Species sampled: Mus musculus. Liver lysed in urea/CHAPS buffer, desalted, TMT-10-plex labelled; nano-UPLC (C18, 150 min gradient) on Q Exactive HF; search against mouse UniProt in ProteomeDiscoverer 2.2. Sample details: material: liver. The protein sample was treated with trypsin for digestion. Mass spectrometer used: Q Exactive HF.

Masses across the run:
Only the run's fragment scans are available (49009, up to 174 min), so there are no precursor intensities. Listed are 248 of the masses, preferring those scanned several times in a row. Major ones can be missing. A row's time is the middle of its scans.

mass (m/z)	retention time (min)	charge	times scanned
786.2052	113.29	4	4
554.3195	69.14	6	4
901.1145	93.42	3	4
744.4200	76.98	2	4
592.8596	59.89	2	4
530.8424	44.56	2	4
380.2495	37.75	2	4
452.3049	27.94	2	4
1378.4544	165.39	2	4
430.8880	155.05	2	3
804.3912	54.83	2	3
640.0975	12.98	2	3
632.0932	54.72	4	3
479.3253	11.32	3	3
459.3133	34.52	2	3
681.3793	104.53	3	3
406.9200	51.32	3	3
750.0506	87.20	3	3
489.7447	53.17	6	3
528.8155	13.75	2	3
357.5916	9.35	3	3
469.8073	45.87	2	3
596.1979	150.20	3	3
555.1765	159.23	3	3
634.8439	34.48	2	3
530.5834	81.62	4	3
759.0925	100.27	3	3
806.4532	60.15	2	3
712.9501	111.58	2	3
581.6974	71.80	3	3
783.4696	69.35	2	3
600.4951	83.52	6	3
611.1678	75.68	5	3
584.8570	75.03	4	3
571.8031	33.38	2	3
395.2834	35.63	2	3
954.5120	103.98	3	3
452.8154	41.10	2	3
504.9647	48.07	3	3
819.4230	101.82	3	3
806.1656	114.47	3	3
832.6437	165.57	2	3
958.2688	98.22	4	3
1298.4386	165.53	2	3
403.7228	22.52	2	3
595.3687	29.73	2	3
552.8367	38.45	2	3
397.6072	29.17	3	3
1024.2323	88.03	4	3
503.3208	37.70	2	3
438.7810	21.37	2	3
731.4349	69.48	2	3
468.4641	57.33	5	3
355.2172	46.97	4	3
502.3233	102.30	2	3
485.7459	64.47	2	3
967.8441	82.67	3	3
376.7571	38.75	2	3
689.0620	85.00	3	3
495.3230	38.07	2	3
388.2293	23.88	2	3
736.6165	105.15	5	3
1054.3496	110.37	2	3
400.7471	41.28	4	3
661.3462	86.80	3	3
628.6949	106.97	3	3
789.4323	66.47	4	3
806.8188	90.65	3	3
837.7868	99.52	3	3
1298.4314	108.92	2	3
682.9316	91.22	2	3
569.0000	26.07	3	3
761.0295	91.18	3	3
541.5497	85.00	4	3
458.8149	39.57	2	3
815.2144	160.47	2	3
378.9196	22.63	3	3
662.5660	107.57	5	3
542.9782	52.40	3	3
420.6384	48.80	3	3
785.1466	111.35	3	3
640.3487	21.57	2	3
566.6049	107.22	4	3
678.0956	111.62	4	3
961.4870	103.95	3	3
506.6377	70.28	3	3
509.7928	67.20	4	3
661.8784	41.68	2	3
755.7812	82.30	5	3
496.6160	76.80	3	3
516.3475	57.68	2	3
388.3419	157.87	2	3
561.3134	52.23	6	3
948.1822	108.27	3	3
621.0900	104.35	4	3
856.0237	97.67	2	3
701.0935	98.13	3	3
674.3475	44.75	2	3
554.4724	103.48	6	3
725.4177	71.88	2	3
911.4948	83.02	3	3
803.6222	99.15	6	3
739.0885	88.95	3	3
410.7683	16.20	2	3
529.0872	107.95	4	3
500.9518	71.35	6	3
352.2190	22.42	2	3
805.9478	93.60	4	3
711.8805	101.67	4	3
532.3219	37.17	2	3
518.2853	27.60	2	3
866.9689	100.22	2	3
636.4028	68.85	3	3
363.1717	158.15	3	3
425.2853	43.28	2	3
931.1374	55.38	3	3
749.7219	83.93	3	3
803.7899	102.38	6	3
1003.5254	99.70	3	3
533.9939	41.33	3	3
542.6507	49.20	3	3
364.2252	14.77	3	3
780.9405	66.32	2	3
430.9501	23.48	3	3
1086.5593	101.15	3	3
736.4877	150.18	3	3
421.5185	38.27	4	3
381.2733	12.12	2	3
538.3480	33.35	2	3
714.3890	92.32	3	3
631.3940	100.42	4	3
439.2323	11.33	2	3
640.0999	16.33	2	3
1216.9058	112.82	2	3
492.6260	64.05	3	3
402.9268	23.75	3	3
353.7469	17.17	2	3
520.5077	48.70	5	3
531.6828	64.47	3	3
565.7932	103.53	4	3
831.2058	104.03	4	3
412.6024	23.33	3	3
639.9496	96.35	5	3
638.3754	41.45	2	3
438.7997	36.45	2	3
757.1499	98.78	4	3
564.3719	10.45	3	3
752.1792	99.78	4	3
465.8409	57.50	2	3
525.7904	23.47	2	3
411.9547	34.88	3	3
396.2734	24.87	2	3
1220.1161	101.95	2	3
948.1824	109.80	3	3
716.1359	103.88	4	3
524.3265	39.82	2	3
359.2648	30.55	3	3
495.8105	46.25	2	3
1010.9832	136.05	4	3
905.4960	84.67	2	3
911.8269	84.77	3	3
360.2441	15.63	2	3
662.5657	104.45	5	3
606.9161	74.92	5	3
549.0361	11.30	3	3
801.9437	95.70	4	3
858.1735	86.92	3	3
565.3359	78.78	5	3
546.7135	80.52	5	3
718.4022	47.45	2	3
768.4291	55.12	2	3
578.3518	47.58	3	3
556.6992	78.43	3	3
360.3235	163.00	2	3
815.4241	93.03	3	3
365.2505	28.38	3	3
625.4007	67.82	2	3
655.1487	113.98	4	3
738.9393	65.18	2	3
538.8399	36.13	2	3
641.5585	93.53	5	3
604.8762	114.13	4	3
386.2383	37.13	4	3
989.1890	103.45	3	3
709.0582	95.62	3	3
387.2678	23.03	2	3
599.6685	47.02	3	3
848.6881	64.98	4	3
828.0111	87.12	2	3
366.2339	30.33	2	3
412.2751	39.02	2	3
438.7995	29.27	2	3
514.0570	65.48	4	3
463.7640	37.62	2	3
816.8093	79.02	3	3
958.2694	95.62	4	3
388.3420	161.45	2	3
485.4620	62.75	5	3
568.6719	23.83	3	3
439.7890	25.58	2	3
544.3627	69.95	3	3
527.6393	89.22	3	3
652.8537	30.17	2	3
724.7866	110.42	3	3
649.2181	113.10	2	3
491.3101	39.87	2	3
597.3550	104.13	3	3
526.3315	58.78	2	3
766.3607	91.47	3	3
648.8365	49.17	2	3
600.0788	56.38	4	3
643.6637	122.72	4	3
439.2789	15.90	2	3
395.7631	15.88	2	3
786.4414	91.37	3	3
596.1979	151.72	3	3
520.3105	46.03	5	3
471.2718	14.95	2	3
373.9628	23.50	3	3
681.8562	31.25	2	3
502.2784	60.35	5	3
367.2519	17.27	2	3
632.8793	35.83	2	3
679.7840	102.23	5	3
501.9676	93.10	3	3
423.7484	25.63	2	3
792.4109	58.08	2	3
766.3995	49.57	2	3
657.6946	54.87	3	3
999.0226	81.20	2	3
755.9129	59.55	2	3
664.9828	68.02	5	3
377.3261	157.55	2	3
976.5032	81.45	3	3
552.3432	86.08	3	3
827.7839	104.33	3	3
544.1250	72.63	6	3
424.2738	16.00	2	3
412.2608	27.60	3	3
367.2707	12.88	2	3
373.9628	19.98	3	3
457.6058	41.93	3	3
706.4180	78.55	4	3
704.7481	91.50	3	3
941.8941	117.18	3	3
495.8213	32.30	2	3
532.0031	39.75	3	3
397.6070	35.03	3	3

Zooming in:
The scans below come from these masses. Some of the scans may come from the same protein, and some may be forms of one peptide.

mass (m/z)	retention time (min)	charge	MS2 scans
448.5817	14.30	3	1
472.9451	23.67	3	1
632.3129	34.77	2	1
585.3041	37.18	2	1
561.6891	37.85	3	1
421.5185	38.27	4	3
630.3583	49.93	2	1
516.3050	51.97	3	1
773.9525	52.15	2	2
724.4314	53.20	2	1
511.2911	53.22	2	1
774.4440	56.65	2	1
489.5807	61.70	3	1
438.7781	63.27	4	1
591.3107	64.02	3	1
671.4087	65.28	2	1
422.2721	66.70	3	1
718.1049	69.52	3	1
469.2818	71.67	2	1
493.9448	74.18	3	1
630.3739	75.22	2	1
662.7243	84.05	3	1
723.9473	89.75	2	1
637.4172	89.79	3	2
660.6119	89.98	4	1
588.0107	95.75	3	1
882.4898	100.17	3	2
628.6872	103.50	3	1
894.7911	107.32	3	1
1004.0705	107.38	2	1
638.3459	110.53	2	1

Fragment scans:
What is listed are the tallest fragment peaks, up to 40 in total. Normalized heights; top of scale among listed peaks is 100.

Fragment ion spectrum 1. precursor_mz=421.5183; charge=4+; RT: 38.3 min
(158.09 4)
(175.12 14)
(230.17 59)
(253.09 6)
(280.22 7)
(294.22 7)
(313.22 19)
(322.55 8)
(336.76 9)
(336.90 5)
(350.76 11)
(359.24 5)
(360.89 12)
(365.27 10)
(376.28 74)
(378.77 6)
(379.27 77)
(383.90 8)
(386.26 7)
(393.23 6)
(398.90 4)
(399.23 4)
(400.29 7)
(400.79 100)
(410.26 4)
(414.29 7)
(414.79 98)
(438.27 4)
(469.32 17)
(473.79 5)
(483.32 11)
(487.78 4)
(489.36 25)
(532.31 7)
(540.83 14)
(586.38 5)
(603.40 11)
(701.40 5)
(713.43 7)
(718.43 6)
Interpretation: [TMT6plex]-K[TMT6plex]LGAHDNLK[TMT6plex]
ID confidence: 0.99
Could also be: none in contention
Protein: Fatty acid-binding protein, intestinal (Fabp2, P55050)
Peak annotations:
230.17,whole tag
253.09,int(HD)
294.22,b1++
322.55,b5+++
350.76,b2++
360.89,b6+++
376.28,y1
379.27,b3++
398.90,b7+++
414.79,b4++
483.32,b5++
489.36,y2
540.83,b6++
586.38,y3-NH3
603.40,y3
701.40,y4-NH3
718.43,y4

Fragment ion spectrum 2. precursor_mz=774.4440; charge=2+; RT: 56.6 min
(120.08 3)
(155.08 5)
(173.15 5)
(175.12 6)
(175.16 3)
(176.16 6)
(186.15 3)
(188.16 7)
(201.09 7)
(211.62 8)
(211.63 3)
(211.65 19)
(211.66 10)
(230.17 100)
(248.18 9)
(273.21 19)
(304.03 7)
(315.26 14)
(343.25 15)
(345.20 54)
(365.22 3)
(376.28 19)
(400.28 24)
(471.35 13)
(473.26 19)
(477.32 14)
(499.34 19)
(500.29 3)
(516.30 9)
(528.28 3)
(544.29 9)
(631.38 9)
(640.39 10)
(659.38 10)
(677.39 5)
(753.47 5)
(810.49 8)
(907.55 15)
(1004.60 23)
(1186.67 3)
Interpretation: [TMT6plex]-N[Deamidated]QAPPGLYTK[TMT6plex]
ID confidence: 0.99
Could also be: none in contention
Protein: Argininosuccinate synthase (Ass1, P16460)
Peak annotations:
230.17,whole tag
345.20,b1
365.22,int(PPGL)
376.28,y1
473.26,b2
477.32,y2
516.30,a3
528.28,int(PPGLY)
544.29,b3
640.39,y3
753.47,y4
810.49,y5
907.55,y6
1004.60,y7
1186.67,y9-NH3

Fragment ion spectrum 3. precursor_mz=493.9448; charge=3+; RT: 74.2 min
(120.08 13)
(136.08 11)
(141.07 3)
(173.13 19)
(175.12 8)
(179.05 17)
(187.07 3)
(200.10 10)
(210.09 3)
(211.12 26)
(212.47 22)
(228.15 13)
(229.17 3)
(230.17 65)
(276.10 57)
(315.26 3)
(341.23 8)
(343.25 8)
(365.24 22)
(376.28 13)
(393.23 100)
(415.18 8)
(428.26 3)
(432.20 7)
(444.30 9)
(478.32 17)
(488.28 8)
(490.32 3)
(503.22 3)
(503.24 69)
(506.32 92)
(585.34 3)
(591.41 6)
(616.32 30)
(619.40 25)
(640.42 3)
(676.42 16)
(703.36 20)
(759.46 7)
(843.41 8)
Interpretation: [TMT6plex]-YLLGTSLARPC[Carbamidomethyl]
ID confidence: 0.99
Could also be: none in contention
Protein: Argininosuccinate synthase (Ass1, P16460)
Peak annotations:
136.08,immonium Y
179.05,y1
228.15,int(AR)
230.17,whole tag
276.10,y2
341.23,int(LAR)
365.24,a1
393.23,b1
415.18,y3-NH3
428.26,int(SLAR)
432.20,y3
478.32,a2
503.24,y4
506.32,b2
591.41,a3
616.32,y5
619.40,b3
676.42,b4
703.36,y6
759.46,b5-H2O
843.41,y8-H2O

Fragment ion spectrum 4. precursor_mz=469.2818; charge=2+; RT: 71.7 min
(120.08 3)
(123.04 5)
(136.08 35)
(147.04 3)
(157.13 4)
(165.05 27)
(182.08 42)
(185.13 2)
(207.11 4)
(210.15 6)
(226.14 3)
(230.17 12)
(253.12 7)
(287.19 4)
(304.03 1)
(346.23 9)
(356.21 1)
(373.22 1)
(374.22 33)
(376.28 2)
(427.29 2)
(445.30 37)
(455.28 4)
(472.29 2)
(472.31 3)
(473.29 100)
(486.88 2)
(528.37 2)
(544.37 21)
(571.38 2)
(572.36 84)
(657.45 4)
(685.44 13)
Interpretation: [TMT6plex]-GSVVLAY
ID confidence: 0.99
Could also be: none in contention
Protein: Argininosuccinate synthase (Ass1, P16460)
Peak annotations:
136.08,immonium Y
157.13,int(LA-CO)
182.08,y1
185.13,int(LA)
230.17,whole tag
253.12,y2
287.19,b1
346.23,a2
356.21,b2-H2O
374.22,b2
445.30,a3
455.28,b3-H2O
473.29,b3
544.37,a4
572.36,b4
657.45,a5
685.44,b5

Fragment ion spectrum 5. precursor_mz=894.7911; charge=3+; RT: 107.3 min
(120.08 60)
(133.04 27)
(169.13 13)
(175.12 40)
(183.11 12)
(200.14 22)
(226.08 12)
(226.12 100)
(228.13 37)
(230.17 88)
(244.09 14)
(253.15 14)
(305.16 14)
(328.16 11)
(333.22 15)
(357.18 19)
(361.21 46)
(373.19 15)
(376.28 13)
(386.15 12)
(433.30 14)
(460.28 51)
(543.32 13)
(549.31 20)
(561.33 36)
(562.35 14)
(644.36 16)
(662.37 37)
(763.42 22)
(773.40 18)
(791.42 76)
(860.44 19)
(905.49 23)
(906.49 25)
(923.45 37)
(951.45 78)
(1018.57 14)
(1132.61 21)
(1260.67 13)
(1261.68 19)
Interpretation: [TMT6plex]-MVTTEC[Carbamidomethyl]PQFVQNINIENLFR
ID confidence: 0.99
Could also be: none in contention
Protein: Protein S100-A8 (S100a8, P27005)
Peak annotations:
120.08,immonium F
133.04,immonium C(cam)
175.12,y1
200.14,int(VQ-CO)
226.08,int(EN-H2O)
226.12,int(PQ)
228.13,int(VQ)
230.17,whole tag
244.09,int(EN)
305.16,y2-NH3
333.22,a1
357.18,int(NIE)
361.21,b1
373.19,int(PQF)
386.15,int(C[Carbamidomethyl]PQ)
460.28,b2
543.32,b3-H2O
549.31,y4
561.33,b3
644.36,b4-H2O
662.37,b4
763.42,a5
773.40,b5-H2O
791.42,b5
905.49,y7
906.49,y7 13C
923.45,a6
951.45,b6
1018.57,y8
1132.61,y9
1260.67,y10
1261.68,y10 13C

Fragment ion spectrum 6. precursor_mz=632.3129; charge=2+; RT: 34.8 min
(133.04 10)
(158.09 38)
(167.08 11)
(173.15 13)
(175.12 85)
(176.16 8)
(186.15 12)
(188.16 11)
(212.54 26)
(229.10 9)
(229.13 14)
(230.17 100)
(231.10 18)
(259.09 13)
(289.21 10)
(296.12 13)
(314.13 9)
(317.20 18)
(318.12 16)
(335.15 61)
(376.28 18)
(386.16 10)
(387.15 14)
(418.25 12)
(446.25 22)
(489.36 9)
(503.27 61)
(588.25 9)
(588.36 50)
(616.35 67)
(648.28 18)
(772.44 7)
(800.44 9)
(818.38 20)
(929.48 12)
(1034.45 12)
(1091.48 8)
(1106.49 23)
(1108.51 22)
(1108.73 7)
Interpretation: [TMT6plex]-SEGLPSEC[Carbamidomethyl]R
ID confidence: 0.99
Could also be: none in contention
Protein: Homeodomain-only protein (Hopx, Q8R1H0)
Peak annotations:
133.04,immonium C(cam)
158.09,y1-NH3
175.12,y1
230.17,whole tag
289.21,a1
296.12,int(PSE-H2O)
314.13,int(PSE)
317.20,b1
318.12,y2-NH3
335.15,y2
418.25,a2
446.25,b2
503.27,b3
588.36,a4
616.35,b4
648.28,y5
772.44,a6
800.44,b6
818.38,y7
929.48,b7

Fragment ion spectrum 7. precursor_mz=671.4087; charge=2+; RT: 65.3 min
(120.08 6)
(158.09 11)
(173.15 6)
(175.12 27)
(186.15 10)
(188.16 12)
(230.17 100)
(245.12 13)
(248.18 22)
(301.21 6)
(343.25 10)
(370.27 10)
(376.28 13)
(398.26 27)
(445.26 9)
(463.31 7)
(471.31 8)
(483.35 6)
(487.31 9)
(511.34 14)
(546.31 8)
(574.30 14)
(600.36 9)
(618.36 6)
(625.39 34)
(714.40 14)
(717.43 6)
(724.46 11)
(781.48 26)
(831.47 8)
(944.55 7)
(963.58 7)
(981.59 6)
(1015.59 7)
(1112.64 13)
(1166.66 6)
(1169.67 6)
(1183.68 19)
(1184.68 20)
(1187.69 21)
Interpretation: [TMT6plex]-PAINVGLSVSR
ID confidence: 0.99
Could also be: none in contention
Protein: ATP synthase F(1) complex subunit alpha, mitochondrial (Atp5f1a, Q03265)
Peak annotations:
158.09,y1-NH3
175.12,y1
230.17,whole tag
245.12,y2-NH3
370.27,a2
398.26,b2
483.35,a3
511.34,b3
618.36,y6
625.39,b4
717.43,y7
724.46,b5
781.48,b6
831.47,y8
944.55,y9
963.58,b8-H2O
981.59,b8
1015.59,y10

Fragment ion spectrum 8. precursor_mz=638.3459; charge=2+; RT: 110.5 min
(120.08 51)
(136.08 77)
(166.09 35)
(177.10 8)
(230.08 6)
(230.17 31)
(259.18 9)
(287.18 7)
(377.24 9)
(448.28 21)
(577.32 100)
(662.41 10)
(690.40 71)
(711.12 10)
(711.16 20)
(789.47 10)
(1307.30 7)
Interpretation: [TMT6plex]-FAELVYTGF
ID confidence: 0.99
Could also be: none in contention
Protein: Argininosuccinate synthase (Ass1, P16460)
Peak annotations:
120.08,immonium F
136.08,immonium Y
166.09,y1
230.17,whole tag
377.24,b1
448.28,b2
577.32,b3
662.41,a4
690.40,b4
789.47,b5

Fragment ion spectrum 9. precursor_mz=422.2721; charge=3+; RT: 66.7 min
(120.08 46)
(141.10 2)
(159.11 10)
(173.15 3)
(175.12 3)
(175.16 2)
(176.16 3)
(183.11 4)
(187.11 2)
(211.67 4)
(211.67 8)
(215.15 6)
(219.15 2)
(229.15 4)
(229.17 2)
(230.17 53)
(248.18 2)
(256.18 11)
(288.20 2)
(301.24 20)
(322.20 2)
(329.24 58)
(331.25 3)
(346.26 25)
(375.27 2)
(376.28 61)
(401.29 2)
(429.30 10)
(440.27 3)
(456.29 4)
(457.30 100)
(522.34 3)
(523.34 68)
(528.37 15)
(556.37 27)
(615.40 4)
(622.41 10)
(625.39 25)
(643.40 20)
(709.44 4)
Interpretation: [TMT6plex]-VQVSVFK[TMT6plex]
ID confidence: 0.99
Could also be: none in contention
Protein: Argininosuccinate synthase (Ass1, P16460)
Peak annotations:
120.08,immonium F
159.11,int(VS-CO)
187.11,int(VS)
230.17,whole tag
301.24,a1
329.24,b1
376.28,y1
429.30,a2
440.27,b2-NH3
457.30,b2
523.34,y2
528.37,a3
556.37,b3
615.40,a4
622.41,y3
625.39,b4-H2O
643.40,b4
709.44,y4

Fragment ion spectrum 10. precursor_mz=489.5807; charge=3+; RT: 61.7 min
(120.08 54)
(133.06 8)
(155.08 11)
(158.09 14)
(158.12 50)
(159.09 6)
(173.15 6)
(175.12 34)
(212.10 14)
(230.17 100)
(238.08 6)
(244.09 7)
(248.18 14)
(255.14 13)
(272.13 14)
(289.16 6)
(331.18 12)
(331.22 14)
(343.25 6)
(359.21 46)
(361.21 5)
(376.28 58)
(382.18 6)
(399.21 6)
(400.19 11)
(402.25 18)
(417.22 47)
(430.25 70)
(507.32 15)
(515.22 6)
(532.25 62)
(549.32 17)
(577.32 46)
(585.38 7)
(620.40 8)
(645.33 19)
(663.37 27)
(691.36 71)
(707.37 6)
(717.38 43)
Interpretation: [TMT6plex]-EAFNMIDQNR
ID confidence: 0.99
Could also be: none in contention
Protein: Myosin regulatory light chain 12B (Myl12b, Q3THE2) (or a close relative)
Peak annotations:
120.08,immonium F
158.09,y1-NH3
175.12,y1
230.17,whole tag
244.09,int(DQ)
272.13,y2-NH3
289.16,y2
331.22,a1
359.21,b1
399.21,y3-H2O
400.19,y3-NH3
402.25,a2
417.22,y3
430.25,b2
515.22,y4-NH3
532.25,y4
549.32,a3
577.32,b3
645.33,y5
663.37,a4
691.36,b4

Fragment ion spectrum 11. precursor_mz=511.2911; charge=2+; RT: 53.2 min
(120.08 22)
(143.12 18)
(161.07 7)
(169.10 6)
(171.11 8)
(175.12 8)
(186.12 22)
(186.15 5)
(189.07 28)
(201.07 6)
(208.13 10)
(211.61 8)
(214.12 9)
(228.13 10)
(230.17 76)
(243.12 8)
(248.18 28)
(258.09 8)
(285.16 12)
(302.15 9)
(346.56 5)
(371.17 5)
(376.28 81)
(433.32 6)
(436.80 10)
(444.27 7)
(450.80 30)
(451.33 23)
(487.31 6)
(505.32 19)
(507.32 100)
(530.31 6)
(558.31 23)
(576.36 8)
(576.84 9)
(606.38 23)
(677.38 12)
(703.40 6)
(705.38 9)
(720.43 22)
Interpretation: MGINVMK[TMT6plex]
ID confidence: 0.98
Could also be: none in contention
Protein: Fatty acid-binding protein, intestinal (Fabp2, P55050)
Peak annotations:
161.07,a2
189.07,b2
230.17,whole tag
285.16,int(GIN)
302.15,b3
376.28,y1
507.32,y2
606.38,y3
703.40,y4-NH3
720.43,y4

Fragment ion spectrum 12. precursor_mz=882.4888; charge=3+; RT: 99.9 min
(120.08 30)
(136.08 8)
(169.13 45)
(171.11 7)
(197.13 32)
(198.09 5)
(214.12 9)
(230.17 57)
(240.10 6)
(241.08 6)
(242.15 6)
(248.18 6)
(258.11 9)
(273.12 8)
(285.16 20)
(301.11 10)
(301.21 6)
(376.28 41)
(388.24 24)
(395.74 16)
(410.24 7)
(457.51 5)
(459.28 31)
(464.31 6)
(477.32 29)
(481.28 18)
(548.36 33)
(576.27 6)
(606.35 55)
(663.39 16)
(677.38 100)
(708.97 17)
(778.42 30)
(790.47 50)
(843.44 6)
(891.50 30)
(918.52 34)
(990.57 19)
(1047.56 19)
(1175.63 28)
Interpretation: [TMT6plex]-ASAFALQEQPVVNAVIDDATK[TMT6plex]
ID confidence: 0.99
Could also be: none in contention
Protein: Dihydrolipoyllysine-residue succinyltransferase component of 2-oxoglutarate dehydrogenase complex, mitochondrial (Dlst, Q9D2G2)
Peak annotations:
120.08,immonium F
169.13,int(PV-CO)
171.11,int(AV)
197.13,int(PV)
214.12,int(VN)
230.17,whole tag
240.10,int(QE-H2O)
242.15,int(LQ)
258.11,int(QE)
285.16,int(VNA)
301.21,b1
376.28,y1
388.24,b2
410.24,int(PVVN)
459.28,b3
477.32,y2
481.28,int(PVVNA)
548.36,y3
606.35,b4
663.39,y4
677.38,b5
778.42,y5
790.47,b6
891.50,y6
918.52,b7
990.57,y7
1047.56,b8
1175.63,b9

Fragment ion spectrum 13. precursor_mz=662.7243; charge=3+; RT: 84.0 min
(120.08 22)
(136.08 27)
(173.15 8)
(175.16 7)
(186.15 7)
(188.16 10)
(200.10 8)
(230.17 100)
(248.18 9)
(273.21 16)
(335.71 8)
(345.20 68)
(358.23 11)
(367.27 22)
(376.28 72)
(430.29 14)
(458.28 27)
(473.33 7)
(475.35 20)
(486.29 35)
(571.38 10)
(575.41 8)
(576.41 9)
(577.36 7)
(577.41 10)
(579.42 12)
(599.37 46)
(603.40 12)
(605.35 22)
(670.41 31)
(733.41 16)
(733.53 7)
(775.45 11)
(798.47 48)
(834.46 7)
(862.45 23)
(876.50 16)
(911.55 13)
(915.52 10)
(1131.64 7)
Interpretation: [TMT6plex]-DIFQEIYDK[TMT6plex]K[TMT6plex]
ID confidence: 0.99
Could also be: none in contention
Protein: Isocitrate dehydrogenase [NADP] cytoplasmic (Idh1, O88844)
Peak annotations:
120.08,immonium F
136.08,immonium Y
230.17,whole tag
345.20,b1
367.27,y2++
376.28,y1
430.29,a2
458.28,b2
577.36,a3
605.35,b3
733.41,b4
733.53,y2
834.46,a5
862.45,b5

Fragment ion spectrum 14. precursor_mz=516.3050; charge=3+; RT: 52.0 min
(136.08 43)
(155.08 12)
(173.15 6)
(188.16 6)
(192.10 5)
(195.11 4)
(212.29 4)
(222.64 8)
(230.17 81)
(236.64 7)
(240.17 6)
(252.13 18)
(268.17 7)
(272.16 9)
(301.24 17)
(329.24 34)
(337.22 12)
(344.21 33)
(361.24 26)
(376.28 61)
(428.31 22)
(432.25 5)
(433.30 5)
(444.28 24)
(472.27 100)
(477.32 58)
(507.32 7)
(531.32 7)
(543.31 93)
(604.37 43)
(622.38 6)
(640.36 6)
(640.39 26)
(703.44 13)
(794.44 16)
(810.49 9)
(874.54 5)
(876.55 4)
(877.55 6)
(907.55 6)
Relative to scan 2, this peptide measures about 0.98 Da lighter. Recurring here: that scan's y1, y2, y3, y5 and y6. Moved by the same mass: scan 2's b1 to 344.21, b2 to 472.27, b3 to 543.31.
Interpretation: [TMT6plex]-NQAPPGLYTK[TMT6plex]
ID confidence: 0.99
Could also be: none in contention
Protein: Argininosuccinate synthase (Ass1, P16460)
Peak annotations:
136.08,immonium Y
155.08,int(PG)
195.11,int(PP)
230.17,whole tag
252.13,int(PPG)
268.17,int(PGL)
344.21,b1
376.28,y1
444.28,a2
472.27,b2
477.32,y2
543.31,b3
622.38,y3-H2O
640.36,b4
640.39,y3
794.44,b6
810.49,y5
907.55,y6

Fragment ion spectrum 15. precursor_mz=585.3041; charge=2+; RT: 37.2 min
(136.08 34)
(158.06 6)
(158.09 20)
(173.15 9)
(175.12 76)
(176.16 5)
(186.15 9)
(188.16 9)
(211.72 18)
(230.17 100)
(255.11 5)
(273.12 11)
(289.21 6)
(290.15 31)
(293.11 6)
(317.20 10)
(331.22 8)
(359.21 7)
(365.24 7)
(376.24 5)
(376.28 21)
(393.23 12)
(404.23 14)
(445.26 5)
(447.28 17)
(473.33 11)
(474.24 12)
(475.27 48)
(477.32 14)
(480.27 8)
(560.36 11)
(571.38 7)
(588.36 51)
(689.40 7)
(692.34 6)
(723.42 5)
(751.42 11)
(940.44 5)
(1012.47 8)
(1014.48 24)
Interpretation: [TMT6plex]-SSALYEDR
ID confidence: 0.99
Could also be: none in contention
Protein: Argininosuccinate synthase (Ass1, P16460)
Peak annotations:
136.08,immonium Y
158.09,y1-NH3
175.12,y1
230.17,whole tag
273.12,y2-NH3
289.21,a1
290.15,y2
293.11,int(YE)
317.20,b1
376.24,a2
404.23,b2
447.28,a3
475.27,b3
560.36,a4
588.36,b4
723.42,a5
751.42,b5

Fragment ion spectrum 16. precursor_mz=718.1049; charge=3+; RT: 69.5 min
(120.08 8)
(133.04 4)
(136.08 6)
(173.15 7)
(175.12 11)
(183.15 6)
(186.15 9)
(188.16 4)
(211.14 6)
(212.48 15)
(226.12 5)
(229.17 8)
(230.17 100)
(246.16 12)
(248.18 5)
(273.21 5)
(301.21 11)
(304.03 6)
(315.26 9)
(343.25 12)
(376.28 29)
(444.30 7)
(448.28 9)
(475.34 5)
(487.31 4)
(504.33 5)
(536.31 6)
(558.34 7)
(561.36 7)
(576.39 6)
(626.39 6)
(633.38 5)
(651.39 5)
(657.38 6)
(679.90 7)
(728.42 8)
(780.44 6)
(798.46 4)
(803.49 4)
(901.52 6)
Interpretation: [TMT6plex]-LTITQDGNK[TMT6plex]FTVK[TMT6plex]
ID confidence: 0.99
Could also be: none in contention
Protein: Fatty acid-binding protein, intestinal (Fabp2, P55050)
Peak annotations:
120.08,immonium F
230.17,whole tag
315.26,a1
343.25,b1
376.28,y1
444.30,b2
475.34,y2
576.39,y3
626.39,y7++
780.44,b10-NH3++
798.46,y10++
901.52,b6

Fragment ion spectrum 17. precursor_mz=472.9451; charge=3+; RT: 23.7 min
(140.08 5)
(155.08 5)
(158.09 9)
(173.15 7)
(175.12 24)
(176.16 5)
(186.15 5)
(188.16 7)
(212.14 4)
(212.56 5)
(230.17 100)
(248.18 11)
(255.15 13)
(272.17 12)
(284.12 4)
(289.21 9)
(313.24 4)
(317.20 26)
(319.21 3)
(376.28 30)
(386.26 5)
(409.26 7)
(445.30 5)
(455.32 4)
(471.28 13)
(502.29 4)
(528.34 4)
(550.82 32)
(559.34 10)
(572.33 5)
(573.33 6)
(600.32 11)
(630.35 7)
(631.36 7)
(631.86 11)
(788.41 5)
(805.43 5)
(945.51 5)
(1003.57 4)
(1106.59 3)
Interpretation: [TMT6plex]-SPGETSK[TMT6plex]PR
ID confidence: 0.99
Could also be: none in contention
Protein: NSFL1 cofactor p47 (Nsfl1c, Q9CZ44)
Peak annotations:
155.08,int(PG)
158.09,y1-NH3
175.12,y1
230.17,whole tag
255.15,y2-NH3
272.17,y2
284.12,int(PGE)
289.21,a1
317.20,b1
386.26,a2
409.26,y5++
445.30,int(SK[TMT6plex])
455.32,int(K[TMT6plex]P)
471.28,b3
502.29,y7++
550.82,y8++
572.33,a4
573.33,b7++
600.32,b4
1003.57,y7

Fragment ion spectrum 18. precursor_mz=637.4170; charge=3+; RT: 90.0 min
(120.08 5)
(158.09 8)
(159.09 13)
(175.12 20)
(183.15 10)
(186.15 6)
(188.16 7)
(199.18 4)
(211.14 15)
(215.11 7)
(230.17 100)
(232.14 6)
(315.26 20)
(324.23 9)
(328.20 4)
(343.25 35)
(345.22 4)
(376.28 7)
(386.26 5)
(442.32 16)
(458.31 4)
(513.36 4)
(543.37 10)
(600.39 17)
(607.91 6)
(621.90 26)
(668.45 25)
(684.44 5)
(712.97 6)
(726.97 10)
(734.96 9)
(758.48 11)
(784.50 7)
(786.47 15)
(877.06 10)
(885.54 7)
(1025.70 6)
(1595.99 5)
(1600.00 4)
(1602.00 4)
Interpretation: [TMT6plex]-LVTGWVK[TMT6plex]PIIIGR
ID confidence: 0.99
Could also be: none in contention
Protein: Isocitrate dehydrogenase [NADP] cytoplasmic (Idh1, O88844)
Peak annotations:
158.09,y1-NH3
159.09,immonium W
175.12,y1
183.15,int(PI-CO)
211.14,int(PI)
215.11,y2-NH3
230.17,whole tag
232.14,y2
315.26,a1
324.23,int(PII)
328.20,y3-NH3
343.25,b1
345.22,y3
442.32,b2
458.31,y4
513.36,y7++
543.37,b3
600.39,b4
621.90,b7++
668.45,y6
684.44,y10++
726.97,b9++
734.96,y11++
758.48,a5
784.50,y12++
786.47,b5
885.54,b6
1025.70,y7

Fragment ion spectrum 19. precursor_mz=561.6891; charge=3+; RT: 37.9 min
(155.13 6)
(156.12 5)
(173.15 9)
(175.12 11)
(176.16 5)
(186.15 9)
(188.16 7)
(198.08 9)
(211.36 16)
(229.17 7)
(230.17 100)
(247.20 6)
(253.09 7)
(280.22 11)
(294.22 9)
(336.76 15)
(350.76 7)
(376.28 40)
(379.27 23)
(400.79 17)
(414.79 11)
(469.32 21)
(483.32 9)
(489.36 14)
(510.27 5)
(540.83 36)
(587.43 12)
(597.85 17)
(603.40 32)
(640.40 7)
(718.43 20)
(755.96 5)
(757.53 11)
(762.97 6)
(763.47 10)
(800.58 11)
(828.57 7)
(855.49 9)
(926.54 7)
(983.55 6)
Same neutral mass as scan 1, at another charge and at about the same time. Recurring here: scan 1's b3++, b4++, b5++, b6++, y1, y2, y3 and y4.
Interpretation: [TMT6plex]-K[TMT6plex]LGAHDNLK[TMT6plex]
ID confidence: 0.99
Could also be: none in contention
Protein: Fatty acid-binding protein, intestinal (Fabp2, P55050)
Peak annotations:
230.17,whole tag
253.09,int(HD)
294.22,b1++
350.76,b2++
376.28,y1
379.27,b3++
414.79,b4++
483.32,b5++
489.36,y2
540.83,b6++
587.43,b1
597.85,b7++
603.40,y3
718.43,y4
757.53,b3
800.58,a4
828.57,b4
855.49,y5
983.55,y7

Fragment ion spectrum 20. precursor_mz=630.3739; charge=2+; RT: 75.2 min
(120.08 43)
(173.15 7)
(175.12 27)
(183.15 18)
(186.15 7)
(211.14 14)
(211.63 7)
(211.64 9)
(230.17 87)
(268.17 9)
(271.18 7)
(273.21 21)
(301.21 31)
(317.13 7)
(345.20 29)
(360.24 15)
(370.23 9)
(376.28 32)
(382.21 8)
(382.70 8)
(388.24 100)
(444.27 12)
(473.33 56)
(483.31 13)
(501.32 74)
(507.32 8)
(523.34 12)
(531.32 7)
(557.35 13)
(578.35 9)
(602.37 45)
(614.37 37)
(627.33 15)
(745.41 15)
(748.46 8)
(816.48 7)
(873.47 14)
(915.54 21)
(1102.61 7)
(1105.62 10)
Interpretation: [TMT6plex]-DVLGMQVLR
ID confidence: 0.99
Could also be: none in contention
Protein: Glyoxalase domain-containing protein 4 (Glod4, Q9CPV4)
Peak annotations:
175.12,y1
230.17,whole tag
271.18,y2-NH3
317.13,int(GMQ)
345.20,b1
444.27,b2
557.35,b3
614.37,b4
745.41,b5
816.48,y7
873.47,b6
915.54,y8

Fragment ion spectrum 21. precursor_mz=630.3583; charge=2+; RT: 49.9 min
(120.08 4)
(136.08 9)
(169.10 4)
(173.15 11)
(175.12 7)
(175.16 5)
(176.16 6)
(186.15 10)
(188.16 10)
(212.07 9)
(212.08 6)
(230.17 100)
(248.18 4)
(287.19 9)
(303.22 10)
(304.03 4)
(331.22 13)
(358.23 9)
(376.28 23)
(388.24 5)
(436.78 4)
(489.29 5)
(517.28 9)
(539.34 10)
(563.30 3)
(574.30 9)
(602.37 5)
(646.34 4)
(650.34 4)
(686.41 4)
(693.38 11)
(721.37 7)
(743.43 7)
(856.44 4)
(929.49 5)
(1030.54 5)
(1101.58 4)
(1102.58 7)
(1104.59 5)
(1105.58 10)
Interpretation: [TMT6plex]-TGEGFYK[TMT6plex]
ID confidence: 0.99
Could also be: none in contention
Protein: Hydroxyacyl-coenzyme A dehydrogenase, mitochondrial (Hadh, Q61425)
Peak annotations:
120.08,immonium F
136.08,immonium Y
230.17,whole tag
303.22,a1
331.22,b1
376.28,y1
388.24,b2
489.29,a3
517.28,b3
539.34,y2
574.30,b4
686.41,y3
693.38,a5
721.37,b5
743.43,y4
929.49,y6

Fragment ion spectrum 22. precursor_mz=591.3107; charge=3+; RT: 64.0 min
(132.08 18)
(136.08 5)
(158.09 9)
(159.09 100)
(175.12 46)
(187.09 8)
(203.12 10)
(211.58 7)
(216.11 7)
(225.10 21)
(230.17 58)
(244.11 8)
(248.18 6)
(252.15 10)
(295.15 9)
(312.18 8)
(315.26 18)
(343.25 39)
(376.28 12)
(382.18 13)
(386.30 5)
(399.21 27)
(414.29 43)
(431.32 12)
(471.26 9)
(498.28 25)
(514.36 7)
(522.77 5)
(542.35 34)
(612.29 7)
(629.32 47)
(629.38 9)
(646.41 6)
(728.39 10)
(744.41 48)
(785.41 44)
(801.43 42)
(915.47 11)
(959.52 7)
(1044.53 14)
Interpretation: [TMT6plex]-LAQSN[Deamidated]GWGVMVSHR
ID confidence: 0.99
Could also be: none in contention
Protein: Alpha-enolase (Eno1, P17182) (or a close relative)
Peak annotations:
158.09,y1-NH3
159.09,immonium W
175.12,y1
216.11,int(GW-CO)
225.10,int(SH)
230.17,whole tag
244.11,int(GW)
295.15,y2-NH3
312.18,y2
315.26,a1
343.25,b1
382.18,y3-NH3
386.30,a2
399.21,y3
414.29,b2
498.28,y4
514.36,a3
542.35,b3
612.29,y5-NH3
629.32,y5
629.38,b4
728.39,y6
744.41,b5
785.41,y7
801.43,b6
1044.53,b8

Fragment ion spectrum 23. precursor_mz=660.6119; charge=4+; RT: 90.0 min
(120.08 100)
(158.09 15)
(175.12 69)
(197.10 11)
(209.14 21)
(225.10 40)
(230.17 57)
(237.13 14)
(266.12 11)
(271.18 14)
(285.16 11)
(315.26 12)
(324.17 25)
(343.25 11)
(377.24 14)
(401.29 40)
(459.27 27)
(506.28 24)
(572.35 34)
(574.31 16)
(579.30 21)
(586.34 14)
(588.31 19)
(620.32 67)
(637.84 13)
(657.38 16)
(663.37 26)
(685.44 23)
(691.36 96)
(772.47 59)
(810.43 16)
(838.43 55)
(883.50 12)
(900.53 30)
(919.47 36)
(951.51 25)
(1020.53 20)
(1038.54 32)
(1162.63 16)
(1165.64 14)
Interpretation: [TMT6plex]-FENAFLSHVISQHQSLLGNIR
ID confidence: 0.99
Could also be: none in contention
Protein: ATP synthase F(1) complex subunit alpha, mitochondrial (Atp5f1a, Q03265)
Peak annotations:
120.08,immonium F
158.09,y1-NH3
175.12,y1
197.10,int(SH-CO)
209.14,int(HV-CO)
225.10,int(SH)
230.17,whole tag
237.13,int(HV)
266.12,int(QH)
271.18,y2-NH3
285.16,int(LGN)
324.17,int(SHV)
377.24,b1
459.27,y4
506.28,b2
572.35,y5
579.30,b8-H2O++
588.31,b8++
620.32,b3
637.84,b9++
663.37,a4
685.44,y6
691.36,b4
772.47,y7
810.43,a5
838.43,b5
883.50,y8-NH3
900.53,y8
951.51,b6
1020.53,b7-H2O
1038.54,b7
1165.64,y10
Probably mixed in: [TMT6plex]-INEAFDLLR (2+, m/z 660.38): y3 401.29, b3 586.34, b4 657.38, b6 919.47

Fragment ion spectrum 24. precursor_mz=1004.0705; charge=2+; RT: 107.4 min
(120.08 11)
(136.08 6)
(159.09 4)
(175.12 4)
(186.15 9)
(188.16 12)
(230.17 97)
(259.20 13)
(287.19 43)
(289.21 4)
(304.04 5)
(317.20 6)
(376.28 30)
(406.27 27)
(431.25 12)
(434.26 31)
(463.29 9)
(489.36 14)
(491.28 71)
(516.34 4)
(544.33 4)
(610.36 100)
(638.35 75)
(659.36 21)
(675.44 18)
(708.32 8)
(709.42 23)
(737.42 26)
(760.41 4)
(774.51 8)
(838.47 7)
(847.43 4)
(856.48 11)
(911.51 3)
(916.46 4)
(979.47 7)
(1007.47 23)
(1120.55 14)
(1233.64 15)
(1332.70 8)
Interpretation: [TMT6plex]-SGGLDTSC[Carbamidomethyl]ILVWLK[TMT6plex]
ID confidence: 0.99
Could also be: none in contention
Protein: Argininosuccinate synthase (Ass1, P16460)
Peak annotations:
159.09,immonium W
230.17,whole tag
289.21,a1
317.20,b1
376.28,y1
431.25,b3
489.36,y2
516.34,a4
544.33,b4
659.36,b5
675.44,y3
760.41,b6
774.51,y4
847.43,b7
979.47,a8
1007.47,b8
1120.55,b9
1233.64,b10
1332.70,b11

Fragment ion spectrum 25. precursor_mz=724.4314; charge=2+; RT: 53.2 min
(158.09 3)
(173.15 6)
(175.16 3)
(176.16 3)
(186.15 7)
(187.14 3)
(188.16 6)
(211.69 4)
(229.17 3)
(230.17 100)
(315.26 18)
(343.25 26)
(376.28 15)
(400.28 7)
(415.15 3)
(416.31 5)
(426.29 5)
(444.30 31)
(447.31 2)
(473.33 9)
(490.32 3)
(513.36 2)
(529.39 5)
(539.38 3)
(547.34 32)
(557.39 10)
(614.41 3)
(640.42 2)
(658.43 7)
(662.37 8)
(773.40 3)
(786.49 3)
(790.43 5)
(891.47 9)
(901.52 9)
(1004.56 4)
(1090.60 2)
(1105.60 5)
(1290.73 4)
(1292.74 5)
Against scan 16, this peptide measures about 704.44 Da lighter. Recurring here: that scan's b1, b2, b6 and y1.
Interpretation: [TMT6plex]-LTITQDGNK[TMT6plex]
ID confidence: 0.99
Could also be: none in contention
Protein: Fatty acid-binding protein, intestinal (Fabp2, P55050)
Peak annotations:
230.17,whole tag
315.26,a1
343.25,b1
376.28,y1
416.31,a2
426.29,b2-H2O
444.30,b2
490.32,y2
529.39,a3
539.38,b3-H2O
547.34,y3
557.39,b3
640.42,b4-H2O
658.43,b4
662.37,y4
773.40,y5-NH3
786.49,b5
790.43,y5
891.47,y6
901.52,b6
1004.56,y7
1105.60,y8

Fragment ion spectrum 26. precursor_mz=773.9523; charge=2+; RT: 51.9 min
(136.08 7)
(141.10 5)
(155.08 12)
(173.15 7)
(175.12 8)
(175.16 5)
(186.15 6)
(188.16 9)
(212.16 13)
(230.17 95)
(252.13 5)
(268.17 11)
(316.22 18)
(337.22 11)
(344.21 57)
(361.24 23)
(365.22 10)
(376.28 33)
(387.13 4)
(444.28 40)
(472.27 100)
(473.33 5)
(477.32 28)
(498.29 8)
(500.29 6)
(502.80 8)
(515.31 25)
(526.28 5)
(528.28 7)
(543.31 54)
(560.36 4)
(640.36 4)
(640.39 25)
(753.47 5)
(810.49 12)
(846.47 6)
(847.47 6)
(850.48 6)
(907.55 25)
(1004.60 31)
Same neutral mass as scan 14, at another charge and at about the same time. The peaks in common include that scan's b2, b3, b4, y1, y2, y3, y5 and y6.
Interpretation: [TMT6plex]-NQAPPGLYTK[TMT6plex]
ID confidence: 0.99
Could also be: none in contention
Protein: Argininosuccinate synthase (Ass1, P16460)
Peak annotations:
136.08,immonium Y
155.08,int(PG)
230.17,whole tag
252.13,int(PPG)
268.17,int(PGL)
316.22,a1
344.21,b1
365.22,int(PPGL)
376.28,y1
444.28,a2
472.27,b2
477.32,y2
502.80,y7++
515.31,a3
526.28,b3-NH3
528.28,int(PPGLY)
543.31,b3
640.36,b4
640.39,y3
753.47,y4
810.49,y5
907.55,y6
1004.60,y7

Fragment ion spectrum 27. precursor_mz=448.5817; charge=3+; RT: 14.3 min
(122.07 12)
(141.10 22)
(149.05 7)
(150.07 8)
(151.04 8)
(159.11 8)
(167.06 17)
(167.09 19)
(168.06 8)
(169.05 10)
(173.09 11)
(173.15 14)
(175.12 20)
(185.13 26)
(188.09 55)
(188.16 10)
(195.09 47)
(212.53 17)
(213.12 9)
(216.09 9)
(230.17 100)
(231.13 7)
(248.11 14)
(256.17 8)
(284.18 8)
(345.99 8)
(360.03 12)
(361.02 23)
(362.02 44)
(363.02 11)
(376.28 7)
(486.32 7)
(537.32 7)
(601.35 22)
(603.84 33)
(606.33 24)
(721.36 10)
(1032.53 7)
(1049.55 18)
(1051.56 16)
Interpretation: HGAK[TMT6plex]DK[TMT6plex]DD
ID confidence: 0.98
Could also be: none in contention
Protein: Myosin regulatory light chain 12B (Myl12b, Q3THE2) (or a close relative)
Peak annotations:
167.09,a2
195.09,b2
230.17,whole tag
248.11,b3-H2O
486.32,int(GAK[TMT6plex])
601.35,int(GAK[TMT6plex]D)
603.84,y7++
606.33,y3
721.36,y4

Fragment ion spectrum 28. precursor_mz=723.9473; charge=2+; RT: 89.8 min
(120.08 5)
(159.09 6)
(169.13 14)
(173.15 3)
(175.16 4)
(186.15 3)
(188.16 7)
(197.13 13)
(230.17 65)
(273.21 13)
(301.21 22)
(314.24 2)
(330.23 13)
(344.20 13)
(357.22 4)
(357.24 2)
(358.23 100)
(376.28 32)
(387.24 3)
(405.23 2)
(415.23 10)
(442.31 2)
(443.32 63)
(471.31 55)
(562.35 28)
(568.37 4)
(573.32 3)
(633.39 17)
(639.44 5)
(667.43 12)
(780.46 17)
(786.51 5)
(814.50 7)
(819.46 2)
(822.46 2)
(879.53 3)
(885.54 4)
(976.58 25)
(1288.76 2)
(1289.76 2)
Interpretation: [TMT6plex]-AGIPVFAWK[TMT6plex]
ID confidence: 0.99
Could also be: none in contention
Protein: Adenosylhomocysteinase (Ahcy, P50247)
Peak annotations:
120.08,immonium F
159.09,immonium W
169.13,int(PV-CO)
197.13,int(PV)
230.17,whole tag
273.21,a1
301.21,b1
330.23,a2
344.20,int(PVF)
358.23,b2
376.28,y1
415.23,int(PVFA)
443.32,a3
471.31,b3
562.35,y2
568.37,b4
633.39,y3
639.44,a5
667.43,b5
780.46,y4
786.51,a6
814.50,b6
879.53,y5
885.54,b7
976.58,y6

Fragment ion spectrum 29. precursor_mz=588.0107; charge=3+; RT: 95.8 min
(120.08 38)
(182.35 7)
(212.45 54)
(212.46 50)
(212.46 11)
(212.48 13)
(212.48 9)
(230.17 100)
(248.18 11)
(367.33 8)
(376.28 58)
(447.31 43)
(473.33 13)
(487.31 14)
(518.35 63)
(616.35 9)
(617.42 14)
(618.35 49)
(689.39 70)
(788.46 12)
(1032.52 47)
Interpretation: [TMT6plex]-SLGMAVEDLVAAK[TMT6plex]
ID confidence: 0.99
Could also be: none in contention
Protein: Ketimine reductase mu-crystallin (Crym, O54983)
Peak annotations:
230.17,whole tag
376.28,y1
447.31,y2
487.31,b3
518.35,y3
617.42,y4
618.35,b4
689.39,b5
788.46,b6
1032.52,b8

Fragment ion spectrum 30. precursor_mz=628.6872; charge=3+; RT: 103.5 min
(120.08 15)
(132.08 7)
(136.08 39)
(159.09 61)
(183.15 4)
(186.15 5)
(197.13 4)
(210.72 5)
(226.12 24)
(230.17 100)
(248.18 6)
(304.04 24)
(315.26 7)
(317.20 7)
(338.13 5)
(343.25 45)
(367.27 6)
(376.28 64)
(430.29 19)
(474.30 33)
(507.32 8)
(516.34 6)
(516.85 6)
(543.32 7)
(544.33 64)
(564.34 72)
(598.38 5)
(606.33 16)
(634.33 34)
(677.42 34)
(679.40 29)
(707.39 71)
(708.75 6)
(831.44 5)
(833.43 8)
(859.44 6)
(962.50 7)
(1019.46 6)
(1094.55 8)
Interpretation: [TMT6plex]-SLNYWSNLLGMK[TMT6plex]
ID confidence: 0.99
Could also be: none in contention
Protein: Glyoxalase domain-containing protein 4 (Glod4, Q9CPV4)
Peak annotations:
136.08,immonium Y
159.09,immonium W
230.17,whole tag
317.20,b1
376.28,y1
430.29,b2
507.32,y2
516.34,a3
544.33,b3
564.34,y3
677.42,y4
679.40,a4
707.39,b4
962.50,b6-H2O
1094.55,b7

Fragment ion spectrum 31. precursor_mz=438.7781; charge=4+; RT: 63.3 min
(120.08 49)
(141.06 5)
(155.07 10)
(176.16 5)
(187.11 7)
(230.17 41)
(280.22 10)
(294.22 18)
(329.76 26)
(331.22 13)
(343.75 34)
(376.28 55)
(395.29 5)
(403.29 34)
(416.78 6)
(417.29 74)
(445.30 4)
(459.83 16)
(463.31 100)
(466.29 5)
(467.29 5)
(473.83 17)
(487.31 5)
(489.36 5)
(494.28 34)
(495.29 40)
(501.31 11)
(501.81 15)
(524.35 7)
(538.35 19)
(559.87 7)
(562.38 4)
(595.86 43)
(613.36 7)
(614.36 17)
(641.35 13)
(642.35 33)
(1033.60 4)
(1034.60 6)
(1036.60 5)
Interpretation: [TMT6plex]-K[TMT6plex]VFIEDVSK[TMT6plex]
ID confidence: 0.99
Could also be: none in contention
Protein: Argininosuccinate synthase (Ass1, P16460)
Peak annotations:
120.08,immonium F
187.11,int(VS)
230.17,whole tag
294.22,b1++
343.75,b2++
376.28,y1
417.29,b3++
445.30,y2-H2O
463.31,y2
473.83,b4++
538.35,b5++
562.38,y3
595.86,b6++

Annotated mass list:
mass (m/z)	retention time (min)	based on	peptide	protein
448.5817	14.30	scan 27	HGAK[TMT6plex]DK[TMT6plex]DD	Myl12b (or a close relative)
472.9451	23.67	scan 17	[TMT6plex]-SPGETSK[TMT6plex]PR	Nsfl1c
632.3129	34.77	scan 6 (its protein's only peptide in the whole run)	[TMT6plex]-SEGLPSEC[Carbamidomethyl]R	Hopx (rests on one peptide)
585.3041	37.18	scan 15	[TMT6plex]-SSALYEDR	Ass1
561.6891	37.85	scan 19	[TMT6plex]-K[TMT6plex]LGAHDNLK[TMT6plex]	Fabp2
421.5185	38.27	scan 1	[TMT6plex]-K[TMT6plex]LGAHDNLK[TMT6plex]	Fabp2
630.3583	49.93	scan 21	[TMT6plex]-TGEGFYK[TMT6plex]	Hadh
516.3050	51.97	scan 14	[TMT6plex]-NQAPPGLYTK[TMT6plex]	Ass1
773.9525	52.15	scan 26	[TMT6plex]-NQAPPGLYTK[TMT6plex]	Ass1
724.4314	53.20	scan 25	[TMT6plex]-LTITQDGNK[TMT6plex]	Fabp2
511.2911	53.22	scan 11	MGINVMK[TMT6plex]	Fabp2
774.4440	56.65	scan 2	[TMT6plex]-N[Deamidated]QAPPGLYTK[TMT6plex]	Ass1
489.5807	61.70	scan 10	[TMT6plex]-EAFNMIDQNR	Myl12b (or a close relative)
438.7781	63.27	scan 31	[TMT6plex]-K[TMT6plex]VFIEDVSK[TMT6plex]	Ass1
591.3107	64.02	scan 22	[TMT6plex]-LAQSN[Deamidated]GWGVMVSHR	Eno1 (or a close relative)
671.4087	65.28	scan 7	[TMT6plex]-PAINVGLSVSR	Atp5f1a
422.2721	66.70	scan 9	[TMT6plex]-VQVSVFK[TMT6plex]	Ass1
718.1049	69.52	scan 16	[TMT6plex]-LTITQDGNK[TMT6plex]FTVK[TMT6plex]	Fabp2
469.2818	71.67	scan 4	[TMT6plex]-GSVVLAY	Ass1
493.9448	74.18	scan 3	[TMT6plex]-YLLGTSLARPC[Carbamidomethyl]	Ass1
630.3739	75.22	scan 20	[TMT6plex]-DVLGMQVLR	Glod4
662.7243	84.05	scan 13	[TMT6plex]-DIFQEIYDK[TMT6plex]K[TMT6plex]	Idh1
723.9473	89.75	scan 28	[TMT6plex]-AGIPVFAWK[TMT6plex]	Ahcy
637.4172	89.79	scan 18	[TMT6plex]-LVTGWVK[TMT6plex]PIIIGR	Idh1
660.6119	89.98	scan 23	[TMT6plex]-FENAFLSHVISQHQSLLGNIR	Atp5f1a
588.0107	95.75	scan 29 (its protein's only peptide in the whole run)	[TMT6plex]-SLGMAVEDLVAAK[TMT6plex]	Crym (rests on one peptide)
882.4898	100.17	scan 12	[TMT6plex]-ASAFALQEQPVVNAVIDDATK[TMT6plex]	Dlst
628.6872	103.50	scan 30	[TMT6plex]-SLNYWSNLLGMK[TMT6plex]	Glod4
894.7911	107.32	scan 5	[TMT6plex]-MVTTEC[Carbamidomethyl]PQFVQNINIENLFR	S100a8
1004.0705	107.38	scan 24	[TMT6plex]-SGGLDTSC[Carbamidomethyl]ILVWLK[TMT6plex]	Ass1
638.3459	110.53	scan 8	[TMT6plex]-FAELVYTGF	Ass1

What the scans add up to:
- Scans 1, 11, 16, 19 and 25: 4 peptides of Fatty acid-binding protein, intestinal (Fabp2, P55050). These scans cover residues 22-28 and 30-51 of its 132 residues.
- Scans 2, 3, 4, 8, 9, 14, 15, 24, 26 and 31: 8 peptides of Argininosuccinate synthase (Ass1, P16460). These scans cover residues 5-25, 58-66, 79-97, 200-209, 317-325 and 349-355 of its 412 residues.
- Scans 7 and 23: 2 peptides of ATP synthase F(1) complex subunit alpha, mitochondrial (Atp5f1a, Q03265). These scans cover residues 406-416 and 507-527 of its 553 residues.
- Scans 10 and 27: 2 peptides of Myosin regulatory light chain 12B (Myl12b, Q3THE2). These scans cover residues 36-45 and 165-172 of its 172 residues. Each could also come from a close relative.
- Scans 13 and 18: 2 peptides of Isocitrate dehydrogenase [NADP] cytoplasmic (Idh1, O88844). These scans cover residues 120-132 and 225-234 of its 414 residues.
- Scans 20 and 30: 2 peptides of Glyoxalase domain-containing protein 4 (Glod4, Q9CPV4). These scans cover residues 25-33 and 151-162 of its 298 residues.